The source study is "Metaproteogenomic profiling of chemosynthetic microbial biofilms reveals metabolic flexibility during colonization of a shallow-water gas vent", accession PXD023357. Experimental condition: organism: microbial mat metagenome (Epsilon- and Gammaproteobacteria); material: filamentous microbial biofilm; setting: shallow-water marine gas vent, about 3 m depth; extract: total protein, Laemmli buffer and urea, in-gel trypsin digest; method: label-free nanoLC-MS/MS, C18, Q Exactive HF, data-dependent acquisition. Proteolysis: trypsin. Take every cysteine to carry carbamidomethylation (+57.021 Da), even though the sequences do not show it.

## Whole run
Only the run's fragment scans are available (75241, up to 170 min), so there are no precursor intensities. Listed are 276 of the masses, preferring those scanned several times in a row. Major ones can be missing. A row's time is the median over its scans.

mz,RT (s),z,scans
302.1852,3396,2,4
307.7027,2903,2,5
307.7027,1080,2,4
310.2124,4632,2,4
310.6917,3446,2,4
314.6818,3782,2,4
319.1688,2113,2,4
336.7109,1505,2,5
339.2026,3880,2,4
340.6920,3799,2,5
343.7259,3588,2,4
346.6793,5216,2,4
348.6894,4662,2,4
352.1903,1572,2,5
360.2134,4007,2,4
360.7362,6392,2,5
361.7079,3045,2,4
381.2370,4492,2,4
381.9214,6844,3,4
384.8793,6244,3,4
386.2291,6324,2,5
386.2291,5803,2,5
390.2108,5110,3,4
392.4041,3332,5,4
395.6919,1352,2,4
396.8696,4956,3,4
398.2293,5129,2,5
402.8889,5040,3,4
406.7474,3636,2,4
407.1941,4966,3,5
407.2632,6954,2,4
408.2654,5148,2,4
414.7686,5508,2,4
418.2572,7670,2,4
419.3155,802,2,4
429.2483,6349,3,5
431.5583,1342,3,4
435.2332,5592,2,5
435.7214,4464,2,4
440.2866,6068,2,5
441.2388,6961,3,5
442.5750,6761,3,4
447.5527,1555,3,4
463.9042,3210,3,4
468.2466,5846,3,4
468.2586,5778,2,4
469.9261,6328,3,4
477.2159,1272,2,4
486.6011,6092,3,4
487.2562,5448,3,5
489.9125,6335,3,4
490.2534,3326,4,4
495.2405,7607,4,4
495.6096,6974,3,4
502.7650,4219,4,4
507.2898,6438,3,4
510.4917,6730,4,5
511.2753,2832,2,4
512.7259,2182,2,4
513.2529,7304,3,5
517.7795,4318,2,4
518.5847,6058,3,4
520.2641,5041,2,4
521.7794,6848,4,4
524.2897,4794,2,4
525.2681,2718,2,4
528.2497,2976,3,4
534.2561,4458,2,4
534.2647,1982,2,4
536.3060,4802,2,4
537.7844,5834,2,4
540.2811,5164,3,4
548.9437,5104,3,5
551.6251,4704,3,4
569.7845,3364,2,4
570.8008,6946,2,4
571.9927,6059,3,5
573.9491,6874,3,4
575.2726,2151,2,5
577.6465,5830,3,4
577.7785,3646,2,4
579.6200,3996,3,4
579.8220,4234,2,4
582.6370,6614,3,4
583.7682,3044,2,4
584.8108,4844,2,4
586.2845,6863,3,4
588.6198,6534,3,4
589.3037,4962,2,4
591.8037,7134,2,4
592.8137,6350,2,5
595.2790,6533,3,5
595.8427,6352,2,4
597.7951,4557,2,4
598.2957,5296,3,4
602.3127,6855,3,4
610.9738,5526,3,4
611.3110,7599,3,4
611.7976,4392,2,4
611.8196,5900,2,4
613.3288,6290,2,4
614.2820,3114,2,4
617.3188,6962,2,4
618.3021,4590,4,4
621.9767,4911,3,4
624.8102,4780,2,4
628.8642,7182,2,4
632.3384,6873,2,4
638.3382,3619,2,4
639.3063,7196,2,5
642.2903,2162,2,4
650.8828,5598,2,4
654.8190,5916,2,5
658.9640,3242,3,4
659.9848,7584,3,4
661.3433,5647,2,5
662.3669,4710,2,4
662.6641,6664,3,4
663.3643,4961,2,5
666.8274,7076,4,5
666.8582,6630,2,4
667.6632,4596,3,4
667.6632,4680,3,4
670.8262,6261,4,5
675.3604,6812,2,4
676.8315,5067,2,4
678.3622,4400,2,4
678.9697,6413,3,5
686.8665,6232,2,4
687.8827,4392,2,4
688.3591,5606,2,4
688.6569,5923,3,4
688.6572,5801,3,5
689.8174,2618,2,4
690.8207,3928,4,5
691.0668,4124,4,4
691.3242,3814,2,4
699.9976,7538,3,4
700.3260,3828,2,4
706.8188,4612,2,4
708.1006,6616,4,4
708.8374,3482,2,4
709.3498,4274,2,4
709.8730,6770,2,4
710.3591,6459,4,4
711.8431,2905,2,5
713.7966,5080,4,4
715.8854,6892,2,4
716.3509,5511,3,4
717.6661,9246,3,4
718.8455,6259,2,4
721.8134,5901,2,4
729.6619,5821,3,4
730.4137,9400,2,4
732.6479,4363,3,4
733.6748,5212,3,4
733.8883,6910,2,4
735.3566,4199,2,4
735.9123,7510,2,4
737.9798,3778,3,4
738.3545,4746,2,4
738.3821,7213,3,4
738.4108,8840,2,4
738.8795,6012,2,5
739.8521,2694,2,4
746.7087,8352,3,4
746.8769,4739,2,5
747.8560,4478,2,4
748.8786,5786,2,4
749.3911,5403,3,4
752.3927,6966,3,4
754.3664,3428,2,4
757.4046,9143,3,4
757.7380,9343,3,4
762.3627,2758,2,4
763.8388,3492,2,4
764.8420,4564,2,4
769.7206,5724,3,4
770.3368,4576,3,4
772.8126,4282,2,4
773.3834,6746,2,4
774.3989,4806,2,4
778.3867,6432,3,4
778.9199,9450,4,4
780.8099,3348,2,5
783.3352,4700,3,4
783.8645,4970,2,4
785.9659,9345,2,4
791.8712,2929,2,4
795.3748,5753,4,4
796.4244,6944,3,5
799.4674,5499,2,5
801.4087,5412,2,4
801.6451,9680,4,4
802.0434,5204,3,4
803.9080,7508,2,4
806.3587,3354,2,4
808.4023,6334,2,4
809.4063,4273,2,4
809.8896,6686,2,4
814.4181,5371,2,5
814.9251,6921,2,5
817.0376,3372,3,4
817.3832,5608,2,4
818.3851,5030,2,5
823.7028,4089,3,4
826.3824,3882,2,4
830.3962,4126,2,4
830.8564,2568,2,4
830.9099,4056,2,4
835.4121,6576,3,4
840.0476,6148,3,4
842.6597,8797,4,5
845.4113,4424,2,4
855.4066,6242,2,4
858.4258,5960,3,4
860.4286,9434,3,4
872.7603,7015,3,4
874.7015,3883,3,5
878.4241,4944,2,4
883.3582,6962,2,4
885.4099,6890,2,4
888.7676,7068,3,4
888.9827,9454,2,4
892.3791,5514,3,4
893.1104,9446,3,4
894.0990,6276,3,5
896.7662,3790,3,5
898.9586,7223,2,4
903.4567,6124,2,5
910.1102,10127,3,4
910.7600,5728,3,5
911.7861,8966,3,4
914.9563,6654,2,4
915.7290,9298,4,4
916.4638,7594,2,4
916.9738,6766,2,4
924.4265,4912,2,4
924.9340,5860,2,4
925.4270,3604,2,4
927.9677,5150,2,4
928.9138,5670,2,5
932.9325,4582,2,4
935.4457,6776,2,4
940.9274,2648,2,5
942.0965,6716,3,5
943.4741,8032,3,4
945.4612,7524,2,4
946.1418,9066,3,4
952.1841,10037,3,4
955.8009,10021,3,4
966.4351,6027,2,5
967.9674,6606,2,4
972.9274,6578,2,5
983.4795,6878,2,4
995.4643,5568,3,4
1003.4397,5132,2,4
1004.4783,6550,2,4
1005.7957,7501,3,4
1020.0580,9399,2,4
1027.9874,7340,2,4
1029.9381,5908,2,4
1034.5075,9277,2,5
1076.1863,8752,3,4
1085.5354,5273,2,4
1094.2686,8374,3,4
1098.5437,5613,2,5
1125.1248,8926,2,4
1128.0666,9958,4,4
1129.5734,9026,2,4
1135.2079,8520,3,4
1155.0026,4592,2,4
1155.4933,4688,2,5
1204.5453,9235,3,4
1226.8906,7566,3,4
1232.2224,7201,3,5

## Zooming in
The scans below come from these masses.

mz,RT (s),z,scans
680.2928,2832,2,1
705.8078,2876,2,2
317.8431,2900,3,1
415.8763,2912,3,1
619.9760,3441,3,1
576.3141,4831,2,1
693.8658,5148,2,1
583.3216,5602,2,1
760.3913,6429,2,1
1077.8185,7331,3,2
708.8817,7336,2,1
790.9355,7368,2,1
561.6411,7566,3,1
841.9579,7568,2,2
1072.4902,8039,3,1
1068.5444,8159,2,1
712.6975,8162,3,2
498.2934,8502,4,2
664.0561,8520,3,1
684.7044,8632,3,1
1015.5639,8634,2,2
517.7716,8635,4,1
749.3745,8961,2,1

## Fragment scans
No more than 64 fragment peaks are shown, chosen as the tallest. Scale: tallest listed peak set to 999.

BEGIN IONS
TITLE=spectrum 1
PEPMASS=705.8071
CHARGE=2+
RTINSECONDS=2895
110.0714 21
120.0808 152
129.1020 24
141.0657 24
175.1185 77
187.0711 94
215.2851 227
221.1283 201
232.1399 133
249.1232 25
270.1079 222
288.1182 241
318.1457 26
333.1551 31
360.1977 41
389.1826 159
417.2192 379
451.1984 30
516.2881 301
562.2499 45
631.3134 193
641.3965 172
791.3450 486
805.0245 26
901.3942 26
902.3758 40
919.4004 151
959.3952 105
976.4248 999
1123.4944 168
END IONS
Peptide call: GETFGECNVGQGR
Estimated probability: 99%
Annotation: 120.0808 imm F; 175.1185 y1; 187.0711 b2; 221.1283 internal TF-CO; 232.1399 y2; 249.1232 internal TF; 270.1079 b3-H2O; 288.1182 b3; 360.1977 y3; 417.2192 y4; 451.1984 y8-H2O 2+; 516.2881 y5; 562.2499 y10 2+; 901.3942 y8-H2O; 902.3758 y8-NH3; 919.4004 y8; 959.3952 y9-NH3; 976.4248 y9; 1123.4944 y10

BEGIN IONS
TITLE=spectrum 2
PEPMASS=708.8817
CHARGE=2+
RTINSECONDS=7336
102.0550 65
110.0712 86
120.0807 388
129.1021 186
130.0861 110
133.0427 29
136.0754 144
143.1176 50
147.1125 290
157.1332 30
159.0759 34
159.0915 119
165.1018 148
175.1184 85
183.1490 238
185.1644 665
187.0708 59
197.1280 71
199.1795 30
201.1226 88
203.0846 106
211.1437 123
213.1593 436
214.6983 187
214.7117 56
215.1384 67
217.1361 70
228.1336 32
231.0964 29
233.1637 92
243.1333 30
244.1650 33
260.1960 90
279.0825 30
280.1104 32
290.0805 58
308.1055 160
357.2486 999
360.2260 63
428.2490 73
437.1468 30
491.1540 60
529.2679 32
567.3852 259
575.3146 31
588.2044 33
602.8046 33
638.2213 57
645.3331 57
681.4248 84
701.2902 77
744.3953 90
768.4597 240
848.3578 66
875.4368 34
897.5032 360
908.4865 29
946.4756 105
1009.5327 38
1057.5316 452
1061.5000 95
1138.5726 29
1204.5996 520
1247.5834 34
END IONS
Peptide call: VLFCESNPIPIK
Estimated probability: 99%
Annotation: 102.0550 imm E; 120.0807 imm F; 129.1021 y1-H2O; 130.0861 y1-NH3; 133.0427 imm C(cam); 147.1125 y1; 183.1490 internal PI-CO; 185.1644 a2; 211.1437 internal PI; 213.1593 b2; 260.1960 y2; 280.1104 internal FC-CO; 290.0805 internal CE; 308.1055 internal FC; 357.2486 y3; 360.2260 b3; 437.1468 internal FCE; 491.1540 internal CESN; 529.2679 y9 2+; 567.3852 y5; 602.8046 y10 2+; 681.4248 y6; 768.4597 y7; 897.5032 y8; 1057.5316 y9; 1204.5996 y10

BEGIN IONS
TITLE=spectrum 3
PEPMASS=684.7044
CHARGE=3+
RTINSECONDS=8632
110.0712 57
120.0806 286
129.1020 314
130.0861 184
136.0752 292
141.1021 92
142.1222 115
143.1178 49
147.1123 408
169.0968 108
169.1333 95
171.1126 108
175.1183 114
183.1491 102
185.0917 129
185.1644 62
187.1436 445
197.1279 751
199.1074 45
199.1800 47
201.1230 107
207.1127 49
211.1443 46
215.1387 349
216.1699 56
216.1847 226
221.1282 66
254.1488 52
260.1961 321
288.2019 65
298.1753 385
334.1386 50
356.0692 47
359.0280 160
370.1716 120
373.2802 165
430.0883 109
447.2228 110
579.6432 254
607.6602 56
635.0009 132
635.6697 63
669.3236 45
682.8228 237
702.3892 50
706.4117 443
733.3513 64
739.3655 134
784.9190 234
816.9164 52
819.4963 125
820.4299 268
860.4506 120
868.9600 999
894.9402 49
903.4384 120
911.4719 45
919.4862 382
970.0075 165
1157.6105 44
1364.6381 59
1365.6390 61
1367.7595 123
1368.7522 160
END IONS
Peptide call: not identified

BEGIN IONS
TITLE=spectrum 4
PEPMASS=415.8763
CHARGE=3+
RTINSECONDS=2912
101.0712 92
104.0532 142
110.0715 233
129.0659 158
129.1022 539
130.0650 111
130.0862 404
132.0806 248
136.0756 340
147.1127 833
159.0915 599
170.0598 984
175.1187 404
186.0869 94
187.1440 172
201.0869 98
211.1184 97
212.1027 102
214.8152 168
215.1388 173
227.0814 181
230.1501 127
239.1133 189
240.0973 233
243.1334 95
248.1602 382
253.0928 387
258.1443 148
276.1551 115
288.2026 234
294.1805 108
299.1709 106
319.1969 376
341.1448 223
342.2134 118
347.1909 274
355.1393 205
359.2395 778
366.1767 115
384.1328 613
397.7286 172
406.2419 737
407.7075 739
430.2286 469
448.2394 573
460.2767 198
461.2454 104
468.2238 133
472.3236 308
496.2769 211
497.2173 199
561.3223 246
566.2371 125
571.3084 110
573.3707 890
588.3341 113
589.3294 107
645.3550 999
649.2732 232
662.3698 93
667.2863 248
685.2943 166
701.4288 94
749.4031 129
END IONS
Peptide call: unidentified

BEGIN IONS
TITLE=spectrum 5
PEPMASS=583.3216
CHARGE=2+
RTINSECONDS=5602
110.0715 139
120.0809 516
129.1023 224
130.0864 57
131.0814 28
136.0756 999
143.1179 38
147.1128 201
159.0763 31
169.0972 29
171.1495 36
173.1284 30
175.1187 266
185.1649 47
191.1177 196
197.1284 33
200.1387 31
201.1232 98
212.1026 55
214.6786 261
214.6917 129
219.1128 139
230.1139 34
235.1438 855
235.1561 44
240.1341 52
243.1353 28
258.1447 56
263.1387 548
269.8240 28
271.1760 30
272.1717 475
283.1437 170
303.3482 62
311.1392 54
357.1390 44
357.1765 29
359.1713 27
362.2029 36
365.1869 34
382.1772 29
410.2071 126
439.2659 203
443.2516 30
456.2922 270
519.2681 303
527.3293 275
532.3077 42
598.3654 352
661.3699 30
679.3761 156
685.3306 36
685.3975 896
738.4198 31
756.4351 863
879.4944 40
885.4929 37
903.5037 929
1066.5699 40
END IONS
Peptide call: VYFASAAPAVR(+14.02)
Estimated probability: 30%
Other possibilities: something unlisted (70%)
Annotation: 120.0809 imm F; 131.0814 internal AS-CO; 136.0756 imm Y; 159.0763 internal AS; 169.0972 internal AP; 191.1177 internal FA-CO; 212.1026 internal ASA-H2O; 219.1128 internal FA; 230.1139 internal ASA; 235.1438 a2; 240.1341 internal AAP; 263.1387 b2; 271.1760 y2-NH3; 283.1437 internal YF-CO; 311.1392 internal YF; 382.1772 internal YFA; 410.2071 b3; 439.2659 y4-NH3; 443.2516 y9-H2O 2+; 456.2922 y4; 527.3293 y5; 598.3654 y6; 685.3975 y7; 738.4198 y8-H2O; 756.4351 y8; 885.4929 y9-H2O; 903.5037 y9; 1066.5699 y10

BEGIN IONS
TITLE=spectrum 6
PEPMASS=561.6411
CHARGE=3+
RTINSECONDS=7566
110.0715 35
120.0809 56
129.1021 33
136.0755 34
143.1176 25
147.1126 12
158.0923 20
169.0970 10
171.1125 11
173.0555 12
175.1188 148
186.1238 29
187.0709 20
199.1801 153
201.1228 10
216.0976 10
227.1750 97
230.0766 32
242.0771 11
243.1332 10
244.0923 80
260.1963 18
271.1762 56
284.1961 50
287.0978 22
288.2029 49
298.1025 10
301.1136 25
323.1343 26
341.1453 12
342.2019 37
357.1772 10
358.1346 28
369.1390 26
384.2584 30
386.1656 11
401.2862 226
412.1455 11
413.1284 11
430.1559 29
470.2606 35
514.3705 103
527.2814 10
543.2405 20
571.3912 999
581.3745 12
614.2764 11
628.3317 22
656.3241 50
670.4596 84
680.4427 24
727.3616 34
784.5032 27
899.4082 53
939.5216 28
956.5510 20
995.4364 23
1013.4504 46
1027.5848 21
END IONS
Peptide call: LLDQGEAGDNVGILLR
Estimated probability: 75%
Other possibilities: LLDQGEAGDNVGLLLR (25%)
Annotation for the first candidate: 143.1176 internal GI-CO; 158.0923 y1-NH3; 171.1125 internal GI; 173.0555 internal GD; 175.1188 y1; 187.0709 internal GE; 199.1801 a2; 216.0976 internal DQ-CO; 227.1750 b2; 230.0766 internal DN; 244.0923 internal DQ; 271.1762 y2-NH3; 284.1961 internal GIL; 287.0978 internal GDN; 288.2029 y2; 301.1136 internal DQG; 342.2019 b3; 357.1772 internal LDQ; 358.1346 internal AGDN; 384.2584 y3-NH3; 386.1656 internal QGEA; 401.2862 y3; 430.1559 internal DQGE; 470.2606 b4; 514.3705 y4; 527.2814 b5; 571.3912 y5; 628.3317 a6; 656.3241 b6; 670.4596 y6; 727.3616 b7; 784.5032 y7; 899.4082 b9; 939.5216 y9-NH3; 956.5510 y9; 995.4364 b10-H2O; 1013.4504 b10; 1027.5848 y10

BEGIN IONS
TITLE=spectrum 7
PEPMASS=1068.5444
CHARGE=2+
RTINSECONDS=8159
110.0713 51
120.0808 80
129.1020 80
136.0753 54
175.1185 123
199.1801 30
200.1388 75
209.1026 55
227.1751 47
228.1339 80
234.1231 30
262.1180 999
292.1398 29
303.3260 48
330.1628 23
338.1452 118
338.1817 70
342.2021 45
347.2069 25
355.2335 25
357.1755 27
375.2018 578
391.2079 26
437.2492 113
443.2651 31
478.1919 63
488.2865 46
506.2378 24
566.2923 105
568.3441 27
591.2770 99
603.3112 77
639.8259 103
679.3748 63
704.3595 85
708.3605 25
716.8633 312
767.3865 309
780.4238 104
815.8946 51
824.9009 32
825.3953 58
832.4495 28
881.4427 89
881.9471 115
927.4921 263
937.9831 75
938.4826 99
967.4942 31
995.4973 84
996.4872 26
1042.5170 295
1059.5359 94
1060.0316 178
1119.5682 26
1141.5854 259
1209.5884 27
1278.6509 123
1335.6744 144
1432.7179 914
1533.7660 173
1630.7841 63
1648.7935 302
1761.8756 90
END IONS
Peptide call: FNIIDTPGHVDFTIEVYR
Estimated probability: 99%
Annotation: 110.0713 imm H; 120.0808 imm F; 136.0753 imm Y; 175.1185 y1; 199.1801 internal II-CO; 200.1388 internal NI-CO; 227.1751 internal II; 228.1339 internal NI; 234.1231 a2; 262.1180 b2; 292.1398 internal PGH; 330.1628 internal IDT; 338.1817 y2; 342.2021 internal IID; 347.2069 a3; 375.2018 b3; 391.2079 internal PGHV; 437.2492 y3; 488.2865 b4; 506.2378 internal PGHVD; 566.2923 y4; 603.3112 b5; 639.8259 y10 2+; 679.3748 y5; 704.3595 b6; 716.8633 y12 2+; 767.3865 y13 2+; 780.4238 y6; 815.8946 y14-H2O 2+; 824.9009 y14 2+; 825.3953 y14 2+ iso1; 881.4427 y15 2+; 881.9471 y15 2+ iso1; 927.4921 y7; 937.9831 y16 2+; 938.4826 y16 2+ iso1; 967.4942 a9; 995.4973 b9; 1042.5170 y8; 1059.5359 precursor-H2O 2+; 1060.0316 precursor-NH3 2+; 1141.5854 y9; 1209.5884 b11; 1278.6509 y10; 1335.6744 y11; 1432.7179 y12; 1533.7660 y13; 1630.7841 y14-H2O; 1648.7935 y14; 1761.8756 y15

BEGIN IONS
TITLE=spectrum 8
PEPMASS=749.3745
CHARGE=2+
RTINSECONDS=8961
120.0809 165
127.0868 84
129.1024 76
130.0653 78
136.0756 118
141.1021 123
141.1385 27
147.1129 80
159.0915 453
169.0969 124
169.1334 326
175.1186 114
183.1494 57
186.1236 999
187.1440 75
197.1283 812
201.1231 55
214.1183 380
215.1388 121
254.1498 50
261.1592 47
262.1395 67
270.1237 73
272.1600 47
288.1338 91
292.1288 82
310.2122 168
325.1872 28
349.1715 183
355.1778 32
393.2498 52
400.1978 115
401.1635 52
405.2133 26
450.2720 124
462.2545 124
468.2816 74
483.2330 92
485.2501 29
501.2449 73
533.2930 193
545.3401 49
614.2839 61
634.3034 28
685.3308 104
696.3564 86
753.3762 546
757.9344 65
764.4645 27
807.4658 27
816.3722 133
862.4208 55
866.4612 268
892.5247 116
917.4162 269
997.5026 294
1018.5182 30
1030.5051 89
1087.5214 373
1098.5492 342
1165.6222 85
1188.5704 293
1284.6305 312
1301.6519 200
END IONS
Peptide call: NVWTMLGYALSDK
Estimated probability: 99%
Annotation: 129.1024 y1-H2O; 136.0756 imm Y; 147.1129 y1; 159.0915 imm W; 186.1236 a2; 201.1231 internal LS; 214.1183 b2; 254.1498 internal ALS-H2O; 262.1395 y2; 270.1237 internal WT-H2O; 272.1600 internal ALS; 288.1338 internal WT; 292.1288 internal GYA; 349.1715 y3; 400.1978 b3; 405.2133 internal LGYA; 462.2545 y4; 483.2330 b4-H2O; 501.2449 b4; 533.2930 y5; 634.3034 y11-NH3 2+; 696.3564 y6; 753.3762 y7; 866.4612 y8; 997.5026 y9; 1098.5492 y10; 1284.6305 y11

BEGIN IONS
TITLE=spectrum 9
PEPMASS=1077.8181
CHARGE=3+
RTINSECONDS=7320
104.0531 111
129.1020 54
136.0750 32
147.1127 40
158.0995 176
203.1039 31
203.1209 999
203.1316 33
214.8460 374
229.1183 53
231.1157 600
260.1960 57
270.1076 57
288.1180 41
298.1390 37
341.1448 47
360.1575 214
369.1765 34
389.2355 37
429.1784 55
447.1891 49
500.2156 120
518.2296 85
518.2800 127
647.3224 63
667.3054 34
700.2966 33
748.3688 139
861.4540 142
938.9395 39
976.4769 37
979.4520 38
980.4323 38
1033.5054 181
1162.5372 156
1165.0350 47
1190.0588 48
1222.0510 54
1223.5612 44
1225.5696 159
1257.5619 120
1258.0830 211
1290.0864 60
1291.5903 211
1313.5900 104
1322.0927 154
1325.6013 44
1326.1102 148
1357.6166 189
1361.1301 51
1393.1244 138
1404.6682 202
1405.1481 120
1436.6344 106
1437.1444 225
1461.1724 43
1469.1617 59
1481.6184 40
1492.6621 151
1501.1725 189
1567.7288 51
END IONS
Peptide call: MVESAAEANEELM(+15.99)DKYLEEGDLSE(+14.02)EEIK
Estimated probability: 60%
Other possibilities: something unlisted (40%)
Annotation: 104.0531 imm M; 129.1020 y1-H2O; 136.0750 imm Y; 147.1127 y1; 203.1209 a2; 229.1183 internal VE; 231.1157 b2; 260.1960 y2; 270.1076 internal ESA-H2O; 288.1180 internal ESA; 360.1575 b3; 389.2355 y3; 429.1784 b4-H2O; 447.1891 b4; 500.2156 b5-H2O; 518.2296 b5; 518.2800 y4; 700.2966 b7-H2O; 748.3688 y6; 861.4540 y7; 976.4769 y8; 979.4520 y16 2+; 1033.5054 y9; 1162.5372 y10; 1165.0350 y19 2+; 1190.0588 y20-CH4SO 2+; 1222.0510 y20 2+; 1225.5696 y21-CH4SO 2+; 1257.5619 y21 2+; 1290.0864 y22-CH4SO 2+; 1291.5903 y11; 1313.5900 y22-NH3 2+; 1322.0927 y22 2+; 1357.6166 y23 2+; 1361.1301 y24-CH4SO 2+; 1393.1244 y24 2+; 1404.6682 y12; 1436.6344 y25 2+; 1437.1444 y25 2+ iso1; 1469.1617 y26-CH4SO 2+; 1492.6621 y26-NH3 2+; 1501.1725 y26 2+; 1567.7288 y13

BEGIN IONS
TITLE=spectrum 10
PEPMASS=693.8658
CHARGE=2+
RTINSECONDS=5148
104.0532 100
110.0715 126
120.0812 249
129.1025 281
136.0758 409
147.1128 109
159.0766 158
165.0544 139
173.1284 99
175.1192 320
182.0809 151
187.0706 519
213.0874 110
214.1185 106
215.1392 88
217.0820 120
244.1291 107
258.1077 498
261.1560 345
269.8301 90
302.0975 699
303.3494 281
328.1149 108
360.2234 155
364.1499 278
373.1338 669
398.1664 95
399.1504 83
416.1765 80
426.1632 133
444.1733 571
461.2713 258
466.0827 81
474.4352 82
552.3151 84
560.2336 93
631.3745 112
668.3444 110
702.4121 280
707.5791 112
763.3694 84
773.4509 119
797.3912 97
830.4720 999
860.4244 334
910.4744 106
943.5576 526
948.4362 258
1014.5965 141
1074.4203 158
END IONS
Peptide call: DADAALGAAGITVNK
Estimated probability: 99%
Annotation: 129.1025 y1-H2O; 147.1128 y1; 159.0766 a2; 187.0706 b2; 214.1185 internal VN; 215.1392 internal IT; 244.1291 y2-NH3; 258.1077 internal ADA; 261.1560 y2; 302.0975 b3; 360.2234 y3; 373.1338 b4; 416.1765 a5; 426.1632 b5-H2O; 444.1733 b5; 461.2713 y4; 631.3745 y6; 702.4121 y7; 773.4509 y8; 830.4720 y9; 943.5576 y10; 1014.5965 y11

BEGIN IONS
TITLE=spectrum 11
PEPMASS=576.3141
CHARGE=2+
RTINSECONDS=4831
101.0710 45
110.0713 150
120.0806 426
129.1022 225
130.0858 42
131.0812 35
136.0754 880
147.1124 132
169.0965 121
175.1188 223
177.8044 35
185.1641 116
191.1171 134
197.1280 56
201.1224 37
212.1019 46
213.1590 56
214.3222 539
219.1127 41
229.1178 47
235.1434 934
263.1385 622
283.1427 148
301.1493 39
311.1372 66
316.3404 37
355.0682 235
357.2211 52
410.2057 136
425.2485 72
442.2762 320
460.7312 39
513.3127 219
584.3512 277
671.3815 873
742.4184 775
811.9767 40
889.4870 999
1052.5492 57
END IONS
Peptide call: VYFASAAPAVR
Estimated probability: 99%
Annotation: 120.0806 imm F; 136.0754 imm Y; 169.0965 internal AP; 175.1188 y1; 191.1171 internal FA-CO; 219.1127 internal FA; 235.1434 a2; 263.1385 b2; 283.1427 internal YF-CO; 301.1493 internal ASAA; 311.1372 internal YF; 410.2057 b3; 425.2485 y4-NH3; 442.2762 y4; 513.3127 y5; 584.3512 y6; 671.3815 y7; 742.4184 y8; 889.4870 y9; 1052.5492 y10

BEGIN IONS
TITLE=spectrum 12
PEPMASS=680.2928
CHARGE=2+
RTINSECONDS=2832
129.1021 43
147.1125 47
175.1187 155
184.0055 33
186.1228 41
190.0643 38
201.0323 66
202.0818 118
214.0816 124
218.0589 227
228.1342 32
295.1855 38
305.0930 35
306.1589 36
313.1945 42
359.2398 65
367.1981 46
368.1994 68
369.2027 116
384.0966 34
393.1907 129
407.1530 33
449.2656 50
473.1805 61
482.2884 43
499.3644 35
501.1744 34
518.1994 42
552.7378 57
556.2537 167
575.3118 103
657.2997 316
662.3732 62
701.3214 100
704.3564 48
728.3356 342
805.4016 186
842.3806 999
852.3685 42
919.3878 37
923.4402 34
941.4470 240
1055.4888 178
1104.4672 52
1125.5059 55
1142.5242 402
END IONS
Peptide call: GCSNVNATYSMR
Estimated probability: 99%
Annotation: 175.1187 y1; 190.0643 a2; 202.0818 internal SN; 218.0589 b2; 305.0930 b3; 306.1589 y2; 393.1907 y3; 501.1744 b5-NH3; 518.1994 b5; 556.2537 y4; 657.2997 y5; 728.3356 y6; 842.3806 y7; 923.4402 y8-H2O; 941.4470 y8; 1055.4888 y9; 1125.5059 y10-NH3; 1142.5242 y10

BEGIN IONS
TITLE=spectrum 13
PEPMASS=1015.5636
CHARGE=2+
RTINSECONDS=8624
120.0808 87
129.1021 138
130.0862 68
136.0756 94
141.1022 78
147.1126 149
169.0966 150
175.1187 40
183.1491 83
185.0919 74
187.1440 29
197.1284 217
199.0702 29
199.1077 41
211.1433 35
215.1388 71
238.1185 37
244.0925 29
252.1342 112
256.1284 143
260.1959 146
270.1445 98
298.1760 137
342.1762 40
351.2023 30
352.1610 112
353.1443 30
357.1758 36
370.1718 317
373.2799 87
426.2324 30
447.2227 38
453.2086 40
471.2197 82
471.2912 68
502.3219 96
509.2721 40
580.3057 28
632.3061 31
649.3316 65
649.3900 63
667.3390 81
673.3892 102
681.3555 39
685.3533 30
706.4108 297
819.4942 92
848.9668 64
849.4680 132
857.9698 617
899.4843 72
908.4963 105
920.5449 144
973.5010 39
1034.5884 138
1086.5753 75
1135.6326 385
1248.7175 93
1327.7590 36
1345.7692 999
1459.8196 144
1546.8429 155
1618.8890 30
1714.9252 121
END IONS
Peptide call: ITTPASNPITNTIGFEILK
Estimated probability: 99%
Annotation: 120.0808 imm F; 129.1021 y1-H2O; 130.0862 y1-NH3; 141.1022 internal PA-CO; 147.1126 y1; 169.0966 internal PA; 183.1491 internal PI-CO; 187.1440 a2; 197.1284 b2-H2O; 199.1077 internal TP; 211.1433 internal PI; 215.1388 b2; 238.1185 internal PAS-H2O; 252.1342 internal TPA-H2O; 256.1284 internal PAS; 260.1959 y2; 270.1445 internal TPA; 298.1760 b3-H2O; 357.1758 internal TPAS; 370.1718 internal PASN; 373.2799 y3; 426.2324 internal NPIT; 447.2227 internal IGFE; 502.3219 y4; 580.3057 internal PASNPI; 649.3900 y5; 667.3390 b7-H2O; 673.3892 y12 2+; 685.3533 b7; 706.4108 y6; 819.4942 y7; 848.9668 y16-H2O 2+; 857.9698 y16 2+; 899.4843 y17-H2O 2+; 908.4963 y17 2+; 920.5449 y8; 1034.5884 y9; 1135.6326 y10; 1248.7175 y11; 1327.7590 y12-H2O; 1345.7692 y12; 1459.8196 y13; 1546.8429 y14; 1714.9252 y16

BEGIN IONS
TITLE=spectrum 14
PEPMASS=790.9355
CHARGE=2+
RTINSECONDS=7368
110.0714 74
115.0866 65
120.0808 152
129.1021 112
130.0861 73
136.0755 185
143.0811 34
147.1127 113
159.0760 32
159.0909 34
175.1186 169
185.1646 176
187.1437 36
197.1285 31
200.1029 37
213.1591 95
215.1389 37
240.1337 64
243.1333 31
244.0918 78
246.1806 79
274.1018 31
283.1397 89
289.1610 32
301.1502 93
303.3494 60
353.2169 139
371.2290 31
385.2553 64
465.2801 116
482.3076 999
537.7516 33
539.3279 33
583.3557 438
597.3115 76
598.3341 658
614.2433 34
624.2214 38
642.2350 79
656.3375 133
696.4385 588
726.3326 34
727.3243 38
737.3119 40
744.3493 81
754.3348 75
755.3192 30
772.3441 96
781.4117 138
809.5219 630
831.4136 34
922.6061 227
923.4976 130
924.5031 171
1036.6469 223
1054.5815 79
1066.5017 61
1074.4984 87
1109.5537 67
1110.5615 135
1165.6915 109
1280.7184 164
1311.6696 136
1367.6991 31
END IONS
Peptide call: AAGTDENILLTPPIR
Estimated probability: 99%
Annotation: 115.0866 a2; 143.0811 b2; 159.0760 internal GT; 175.1186 y1; 187.1437 internal LT-CO; 197.1285 internal LT-H2O; 200.1029 b3; 215.1389 internal LT; 244.0918 internal EN; 274.1018 internal GTD; 283.1397 b4-H2O; 301.1502 b4; 385.2553 y3; 465.2801 y4-NH3; 482.3076 y4; 583.3557 y5; 642.2350 b7-NH3; 696.4385 y6; 744.3493 a8; 754.3348 b8-H2O; 755.3192 b8-NH3; 772.3441 b8; 809.5219 y7; 922.6061 y8; 1036.6469 y9; 1165.6915 y10; 1280.7184 y11

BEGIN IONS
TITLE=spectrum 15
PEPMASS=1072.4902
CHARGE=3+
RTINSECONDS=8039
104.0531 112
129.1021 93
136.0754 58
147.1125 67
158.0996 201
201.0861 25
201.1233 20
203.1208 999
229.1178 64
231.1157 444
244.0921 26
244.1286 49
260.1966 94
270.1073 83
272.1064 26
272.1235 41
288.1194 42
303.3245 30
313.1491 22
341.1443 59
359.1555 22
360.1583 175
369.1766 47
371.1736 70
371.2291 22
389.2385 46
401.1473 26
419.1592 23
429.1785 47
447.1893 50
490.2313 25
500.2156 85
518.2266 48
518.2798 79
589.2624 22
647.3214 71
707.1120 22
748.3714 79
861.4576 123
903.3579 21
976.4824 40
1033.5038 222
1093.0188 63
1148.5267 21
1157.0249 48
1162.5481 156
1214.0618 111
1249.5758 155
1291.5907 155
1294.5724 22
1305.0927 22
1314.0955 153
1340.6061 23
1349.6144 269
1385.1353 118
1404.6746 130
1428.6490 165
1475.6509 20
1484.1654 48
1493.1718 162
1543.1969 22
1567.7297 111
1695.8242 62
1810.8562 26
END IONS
Peptide call: MVESAAEANEELMDKYLEEGDLSE(+14.02)EEIK
Estimated probability: 65%
Other possibilities: something unlisted (35%)
Annotation: 104.0531 imm M; 129.1021 y1-H2O; 136.0754 imm Y; 147.1125 y1; 201.0861 internal AE; 201.1233 internal LS; 203.1208 a2; 229.1178 internal VE; 231.1157 b2; 244.0921 internal NE; 244.1286 internal DK; 260.1966 y2; 270.1073 internal ESA-H2O; 272.1235 internal AAE; 288.1194 internal ESA; 359.1555 internal ESAA; 360.1583 b3; 371.2291 y3-H2O; 389.2385 y3; 429.1785 b4-H2O; 447.1893 b4; 490.2313 a5; 500.2156 b5-H2O; 518.2266 b5; 518.2798 y4; 589.2624 b6; 748.3714 y6; 861.4576 y7; 976.4824 y8; 1033.5038 y9; 1148.5267 y19-NH3 2+; 1162.5481 y10; 1214.0618 y20 2+; 1249.5758 y21 2+; 1291.5907 y11; 1305.0927 y22-H2O 2+; 1314.0955 y22 2+; 1385.1353 y24 2+; 1404.6746 y12; 1428.6490 y25 2+; 1484.1654 y26-H2O 2+; 1493.1718 y26 2+; 1567.7297 y13; 1695.8242 y14; 1810.8562 y15

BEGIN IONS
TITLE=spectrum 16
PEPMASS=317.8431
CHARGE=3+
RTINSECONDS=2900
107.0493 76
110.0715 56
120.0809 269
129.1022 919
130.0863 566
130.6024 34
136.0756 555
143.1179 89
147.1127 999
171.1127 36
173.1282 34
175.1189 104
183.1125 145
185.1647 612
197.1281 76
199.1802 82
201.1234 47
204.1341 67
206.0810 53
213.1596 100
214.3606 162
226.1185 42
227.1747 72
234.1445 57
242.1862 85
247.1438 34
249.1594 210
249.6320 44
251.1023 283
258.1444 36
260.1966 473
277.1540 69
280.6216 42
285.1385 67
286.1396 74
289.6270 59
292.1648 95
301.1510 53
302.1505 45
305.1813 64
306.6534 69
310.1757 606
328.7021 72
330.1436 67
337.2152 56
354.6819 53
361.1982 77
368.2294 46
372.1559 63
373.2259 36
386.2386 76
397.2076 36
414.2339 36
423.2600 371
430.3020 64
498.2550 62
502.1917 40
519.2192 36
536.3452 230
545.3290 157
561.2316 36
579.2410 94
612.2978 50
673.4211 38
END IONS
Peptide call: KYDGDLLK
Estimated probability: 75%
Other possibilities: something unlisted (25%)
Annotation: 129.1022 y1-H2O; 130.0863 y1-NH3; 130.6024 y2 2+; 136.0756 imm Y; 147.1127 y1; 242.1862 y2-H2O; 260.1966 y2; 286.1396 internal GDL; 292.1648 b2; 545.3290 y5; 561.2316 b5-H2O; 579.2410 b5

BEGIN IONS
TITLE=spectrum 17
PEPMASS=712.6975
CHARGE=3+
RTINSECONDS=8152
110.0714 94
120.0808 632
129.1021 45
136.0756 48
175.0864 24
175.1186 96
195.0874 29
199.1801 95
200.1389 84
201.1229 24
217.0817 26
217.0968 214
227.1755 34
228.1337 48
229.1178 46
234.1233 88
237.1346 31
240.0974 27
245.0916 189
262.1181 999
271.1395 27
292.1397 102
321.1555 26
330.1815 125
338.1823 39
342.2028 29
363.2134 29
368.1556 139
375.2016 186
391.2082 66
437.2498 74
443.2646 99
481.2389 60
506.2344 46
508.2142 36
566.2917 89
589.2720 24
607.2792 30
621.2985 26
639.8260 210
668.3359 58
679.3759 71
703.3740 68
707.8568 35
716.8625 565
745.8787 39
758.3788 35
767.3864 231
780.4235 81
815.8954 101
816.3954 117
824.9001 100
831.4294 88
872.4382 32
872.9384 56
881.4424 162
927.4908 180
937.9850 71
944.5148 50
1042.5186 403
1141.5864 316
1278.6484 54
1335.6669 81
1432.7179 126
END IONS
The same neutral mass as scan 7, in a different charge state and at about the same time. The peaks in common include scan 7's y10 2+, y11, y12, y12 2+, y13 2+, y14 2+, y15 2+ and y16 2+.
Peptide call: FNIIDTPGHVDFTIEVYR
Estimated probability: 99%
Annotation: 110.0714 imm H; 120.0808 imm F; 136.0756 imm Y; 175.1186 y1; 195.0874 internal GH; 199.1801 internal II-CO; 200.1389 internal NI-CO; 201.1229 internal ID-CO; 217.0817 internal DT; 227.1755 internal II; 228.1337 internal NI; 229.1178 internal ID; 234.1233 a2; 237.1346 internal HV; 245.0916 b2-NH3; 262.1181 b2; 292.1397 internal PGH; 321.1555 y2-NH3; 338.1823 y2; 342.2028 internal IID; 375.2016 b3; 391.2082 internal PGHV; 437.2498 y3; 506.2344 internal PGHVD; 566.2917 y4; 639.8260 y10 2+; 668.3359 y11 2+; 679.3759 y5; 707.8568 y12-H2O 2+; 716.8625 y12 2+; 758.3788 y13-H2O 2+; 767.3864 y13 2+; 780.4235 y6; 815.8954 y14-H2O 2+; 816.3954 y14-H2O 2+ iso1; 824.9001 y14 2+; 872.4382 y15-H2O 2+; 872.9384 y15-H2O 2+ iso1; 881.4424 y15 2+; 927.4908 y7; 937.9850 y16 2+; 1042.5186 y8; 1141.5864 y9; 1278.6484 y10; 1335.6669 y11; 1432.7179 y12

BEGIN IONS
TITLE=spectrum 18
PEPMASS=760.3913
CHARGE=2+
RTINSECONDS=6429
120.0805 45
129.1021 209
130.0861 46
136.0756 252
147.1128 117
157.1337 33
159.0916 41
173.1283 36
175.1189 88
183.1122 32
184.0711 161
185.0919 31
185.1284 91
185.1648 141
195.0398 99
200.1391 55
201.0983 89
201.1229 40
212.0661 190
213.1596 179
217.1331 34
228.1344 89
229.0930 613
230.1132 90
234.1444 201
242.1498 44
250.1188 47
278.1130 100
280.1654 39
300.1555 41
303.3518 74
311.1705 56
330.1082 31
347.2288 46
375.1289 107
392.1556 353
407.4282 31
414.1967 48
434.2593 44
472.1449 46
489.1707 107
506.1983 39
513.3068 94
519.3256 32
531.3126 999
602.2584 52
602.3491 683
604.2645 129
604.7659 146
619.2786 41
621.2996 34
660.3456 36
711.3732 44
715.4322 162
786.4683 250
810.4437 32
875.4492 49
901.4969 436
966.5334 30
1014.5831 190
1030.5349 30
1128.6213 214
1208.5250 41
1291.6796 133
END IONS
Peptide call: NNYNLDAIAPSISK
Estimated probability: 99%
Annotation: 129.1021 y1-H2O; 130.0861 y1-NH3; 136.0756 imm Y; 147.1128 y1; 157.1337 internal AI-CO; 173.1283 internal SI-CO; 183.1122 internal SI-H2O; 185.0919 internal PS; 185.1284 internal AI; 200.1391 internal NL-CO; 201.0983 a2; 201.1229 internal SI; 212.0661 b2-NH3; 228.1344 internal NL; 229.0930 b2; 234.1444 y2; 250.1188 internal NY-CO; 278.1130 internal NY; 300.1555 internal LDA; 347.2288 y3; 375.1289 b3-NH3; 392.1556 b3; 414.1967 internal NLDA; 434.2593 y4; 489.1707 b4-NH3; 506.1983 b4; 513.3068 y5-H2O; 531.3126 y5; 602.2584 b5-NH3; 602.3491 y6; 619.2786 b5; 715.4322 y7; 786.4683 y8; 901.4969 y9; 1014.5831 y10; 1128.6213 y11; 1291.6796 y12

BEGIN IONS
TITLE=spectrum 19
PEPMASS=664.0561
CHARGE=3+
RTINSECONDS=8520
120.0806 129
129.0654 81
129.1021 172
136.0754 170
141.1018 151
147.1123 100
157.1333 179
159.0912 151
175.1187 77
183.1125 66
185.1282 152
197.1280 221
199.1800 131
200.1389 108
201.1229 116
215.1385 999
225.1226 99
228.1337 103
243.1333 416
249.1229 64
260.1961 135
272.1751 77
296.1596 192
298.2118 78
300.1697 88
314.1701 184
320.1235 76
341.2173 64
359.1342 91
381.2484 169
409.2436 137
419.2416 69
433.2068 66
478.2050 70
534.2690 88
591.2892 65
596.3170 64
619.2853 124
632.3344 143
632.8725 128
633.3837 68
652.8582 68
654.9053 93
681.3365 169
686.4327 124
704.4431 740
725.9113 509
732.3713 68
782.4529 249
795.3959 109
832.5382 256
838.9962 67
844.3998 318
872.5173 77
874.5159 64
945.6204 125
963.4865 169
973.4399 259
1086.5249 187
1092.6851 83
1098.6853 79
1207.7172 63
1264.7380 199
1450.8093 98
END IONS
Peptide call: EIAIIWGDFIKPPHLIK
Estimated probability: 99%
Annotation: 120.0806 imm F; 129.1021 y1-H2O; 147.1123 y1; 157.1333 internal IA-CO; 159.0912 imm W; 185.1282 internal IA; 215.1385 a2; 225.1226 b2-H2O; 243.1333 b2; 260.1961 y2; 272.1751 internal IW-CO; 296.1596 b3-H2O; 298.2118 internal IAI; 300.1697 internal IW; 314.1701 b3; 320.1235 internal GDF; 359.1342 internal WGD; 409.2436 b4-H2O; 433.2068 internal GDFI; 632.8725 y11 2+; 704.4431 y6; 725.9113 y12 2+; 782.4529 y13 2+; 832.5382 y7; 838.9962 y14 2+; 874.5159 y15 2+; 945.6204 y8; 1092.6851 y9; 1207.7172 y10; 1264.7380 y11; 1450.8093 y12

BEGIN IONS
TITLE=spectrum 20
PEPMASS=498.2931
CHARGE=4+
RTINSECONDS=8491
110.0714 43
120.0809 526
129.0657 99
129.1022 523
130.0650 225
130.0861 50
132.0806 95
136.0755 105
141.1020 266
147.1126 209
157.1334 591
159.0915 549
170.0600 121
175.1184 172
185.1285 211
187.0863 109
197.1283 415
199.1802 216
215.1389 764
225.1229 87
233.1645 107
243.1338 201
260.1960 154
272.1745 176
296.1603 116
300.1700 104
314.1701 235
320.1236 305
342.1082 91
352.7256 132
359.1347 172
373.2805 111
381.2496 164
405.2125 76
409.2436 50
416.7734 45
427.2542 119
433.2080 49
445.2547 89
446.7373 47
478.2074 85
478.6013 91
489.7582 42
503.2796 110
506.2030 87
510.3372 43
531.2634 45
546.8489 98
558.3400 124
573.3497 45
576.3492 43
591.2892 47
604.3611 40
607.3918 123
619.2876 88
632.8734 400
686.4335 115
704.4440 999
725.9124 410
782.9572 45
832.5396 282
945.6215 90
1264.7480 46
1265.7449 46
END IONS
Same neutral mass as scan 19, at another charge and at about the same time. Shared peaks include scan 19's y1, y2, y6, y7, y8, y11, y11 2+ and y12 2+.
Peptide call: EIAIIWGDFIKPPHLIK
Estimated probability: 99%
Annotation: 110.0714 imm H; 120.0809 imm F; 129.1022 y1-H2O; 130.0861 y1-NH3; 147.1126 y1; 157.1334 internal IA-CO; 159.0915 imm W; 185.1285 internal IA; 215.1389 a2; 225.1229 b2-H2O; 243.1338 b2; 260.1960 y2; 272.1745 internal IW-CO; 296.1603 b3-H2O; 300.1700 internal IW; 314.1701 b3; 320.1236 internal GDF; 352.7256 y6 2+; 359.1347 internal WGD; 373.2805 y3; 409.2436 b4-H2O; 416.7734 y7 2+; 427.2542 b4; 433.2080 internal GDFI; 445.2547 internal PPHL; 506.2030 internal WGDF; 510.3372 y4; 546.8489 y9 2+; 558.3400 internal PPHLI; 604.3611 y10 2+; 607.3918 y5; 632.8734 y11 2+; 704.4440 y6; 725.9124 y12 2+; 832.5396 y7; 945.6215 y8; 1264.7480 y11; 1265.7449 y11 iso1

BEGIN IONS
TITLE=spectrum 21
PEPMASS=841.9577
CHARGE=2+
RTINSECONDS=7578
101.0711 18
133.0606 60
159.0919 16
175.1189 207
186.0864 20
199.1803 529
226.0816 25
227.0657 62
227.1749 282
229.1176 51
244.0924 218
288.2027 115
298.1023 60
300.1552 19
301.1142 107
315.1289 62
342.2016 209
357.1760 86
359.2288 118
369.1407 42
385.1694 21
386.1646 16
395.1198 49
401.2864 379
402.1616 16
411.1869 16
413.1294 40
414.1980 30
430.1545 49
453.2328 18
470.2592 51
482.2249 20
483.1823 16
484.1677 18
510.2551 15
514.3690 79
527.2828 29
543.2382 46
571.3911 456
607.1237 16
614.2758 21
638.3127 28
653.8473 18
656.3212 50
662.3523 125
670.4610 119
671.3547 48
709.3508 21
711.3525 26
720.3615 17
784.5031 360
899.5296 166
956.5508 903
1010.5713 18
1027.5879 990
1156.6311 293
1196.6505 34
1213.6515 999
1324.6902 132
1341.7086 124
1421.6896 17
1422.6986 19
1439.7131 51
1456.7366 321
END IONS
Peptide call: LLDQGEAGDNVGILLR
Estimated probability: 75%
Other possibilities: LLDQGEAGDNVGLLLR (25%)
Annotation for the first candidate: 101.0711 imm Q; 175.1189 y1; 186.0864 internal QG; 199.1803 a2; 227.1749 b2; 229.1176 internal LD; 244.0924 internal DQ; 288.2027 y2; 301.1142 internal DQG; 315.1289 internal QGE; 342.2016 b3; 357.1760 internal LDQ; 386.1646 internal QGEA; 401.2864 y3; 414.1980 internal LDQG; 430.1545 internal DQGE; 453.2328 b4-NH3; 470.2592 b4; 510.2551 b5-NH3; 514.3690 y4; 527.2828 b5; 571.3911 y5; 638.3127 b6-H2O; 656.3212 b6; 662.3523 y13-H2O 2+; 670.4610 y6; 671.3547 y13 2+; 709.3508 b7-H2O; 720.3615 y14-NH3 2+; 784.5031 y7; 899.5296 y8; 956.5508 y9; 1027.5879 y10; 1156.6311 y11; 1213.6515 y12; 1324.6902 y13-NH3; 1341.7086 y13; 1439.7131 y14-NH3; 1456.7366 y14

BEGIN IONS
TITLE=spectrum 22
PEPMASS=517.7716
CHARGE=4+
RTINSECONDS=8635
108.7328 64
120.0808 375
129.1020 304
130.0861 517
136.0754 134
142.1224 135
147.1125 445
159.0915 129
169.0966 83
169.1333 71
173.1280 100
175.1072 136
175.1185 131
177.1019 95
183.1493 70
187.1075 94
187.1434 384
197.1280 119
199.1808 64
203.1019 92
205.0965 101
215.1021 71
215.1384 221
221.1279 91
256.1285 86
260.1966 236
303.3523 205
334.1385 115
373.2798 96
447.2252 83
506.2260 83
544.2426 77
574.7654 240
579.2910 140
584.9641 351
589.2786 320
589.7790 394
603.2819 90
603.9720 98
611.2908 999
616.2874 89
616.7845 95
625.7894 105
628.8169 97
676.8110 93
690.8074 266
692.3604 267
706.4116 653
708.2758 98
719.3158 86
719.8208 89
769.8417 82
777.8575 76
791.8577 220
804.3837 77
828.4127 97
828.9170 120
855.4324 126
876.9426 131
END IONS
Peptide call: ITTPASNPITNTIGFEILK with a calcium ion in place of two protons (+37.947 Da); the site is not settled
Estimated probability: 40%
Other possibilities: something unlisted (60%)
Annotation: 120.0808 imm F; 129.1020 y1-H2O; 130.0861 y1-NH3; 147.1125 y1; 187.1434 y3 2+; 197.1280 b2-H2O; 215.1384 b2; 256.1285 internal PAS; 260.1966 y2; 373.2798 y3; 692.3604 y12 2+; 828.4127 y15 2+; 828.9170 y15 2+ iso1; 876.9426 y16 2+

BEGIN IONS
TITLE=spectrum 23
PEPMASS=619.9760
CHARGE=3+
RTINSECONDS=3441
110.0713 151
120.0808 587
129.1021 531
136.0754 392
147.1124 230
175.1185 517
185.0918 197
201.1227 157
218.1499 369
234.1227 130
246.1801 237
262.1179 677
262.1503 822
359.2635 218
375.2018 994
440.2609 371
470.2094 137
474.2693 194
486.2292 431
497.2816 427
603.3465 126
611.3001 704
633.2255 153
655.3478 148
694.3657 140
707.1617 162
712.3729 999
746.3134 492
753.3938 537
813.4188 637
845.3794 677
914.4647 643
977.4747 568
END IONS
Peptide call: DKNCDLVVTTGGTGPAPR
Estimated probability: 99%
Annotation: 175.1185 y1; 440.2609 y4; 497.2816 y5; 633.2255 b5; 655.3478 y7; 694.3657 y8-H2O; 712.3729 y8; 746.3134 b6; 813.4188 y9; 845.3794 b7; 914.4647 y10

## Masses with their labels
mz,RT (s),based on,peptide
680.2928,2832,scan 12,GCSNVNATYSMR
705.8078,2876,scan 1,GETFGECNVGQGR
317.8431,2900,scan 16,KYDGDLLK (uncertain)
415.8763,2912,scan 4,unlabelled
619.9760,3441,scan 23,DKNCDLVVTTGGTGPAPR
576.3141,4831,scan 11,VYFASAAPAVR
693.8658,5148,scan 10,DADAALGAAGITVNK
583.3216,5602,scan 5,VYFASAAPAVR(+14.02) (only a guess)
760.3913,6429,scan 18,NNYNLDAIAPSISK
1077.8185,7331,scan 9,MVESAAEANEELM(+15.99)DKYLEEGDLSE(+14.02)EEIK (uncertain)
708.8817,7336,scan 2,VLFCESNPIPIK
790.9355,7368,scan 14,AAGTDENILLTPPIR
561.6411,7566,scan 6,LLDQGEAGDNVGILLR (I or L uncertain)
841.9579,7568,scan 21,LLDQGEAGDNVGILLR (I or L uncertain)
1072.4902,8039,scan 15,MVESAAEANEELMDKYLEEGDLSE(+14.02)EEIK (uncertain)
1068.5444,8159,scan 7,FNIIDTPGHVDFTIEVYR
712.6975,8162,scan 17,FNIIDTPGHVDFTIEVYR
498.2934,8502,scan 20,EIAIIWGDFIKPPHLIK
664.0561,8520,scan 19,EIAIIWGDFIKPPHLIK
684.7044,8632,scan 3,unlabelled
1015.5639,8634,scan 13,ITTPASNPITNTIGFEILK
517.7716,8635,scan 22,"ITTPASNPITNTIGFEILK, carrying a calcium ion in place of two protons (+37.947 Da) at an undetermined site (only a guess)"
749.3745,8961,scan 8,NVWTMLGYALSDK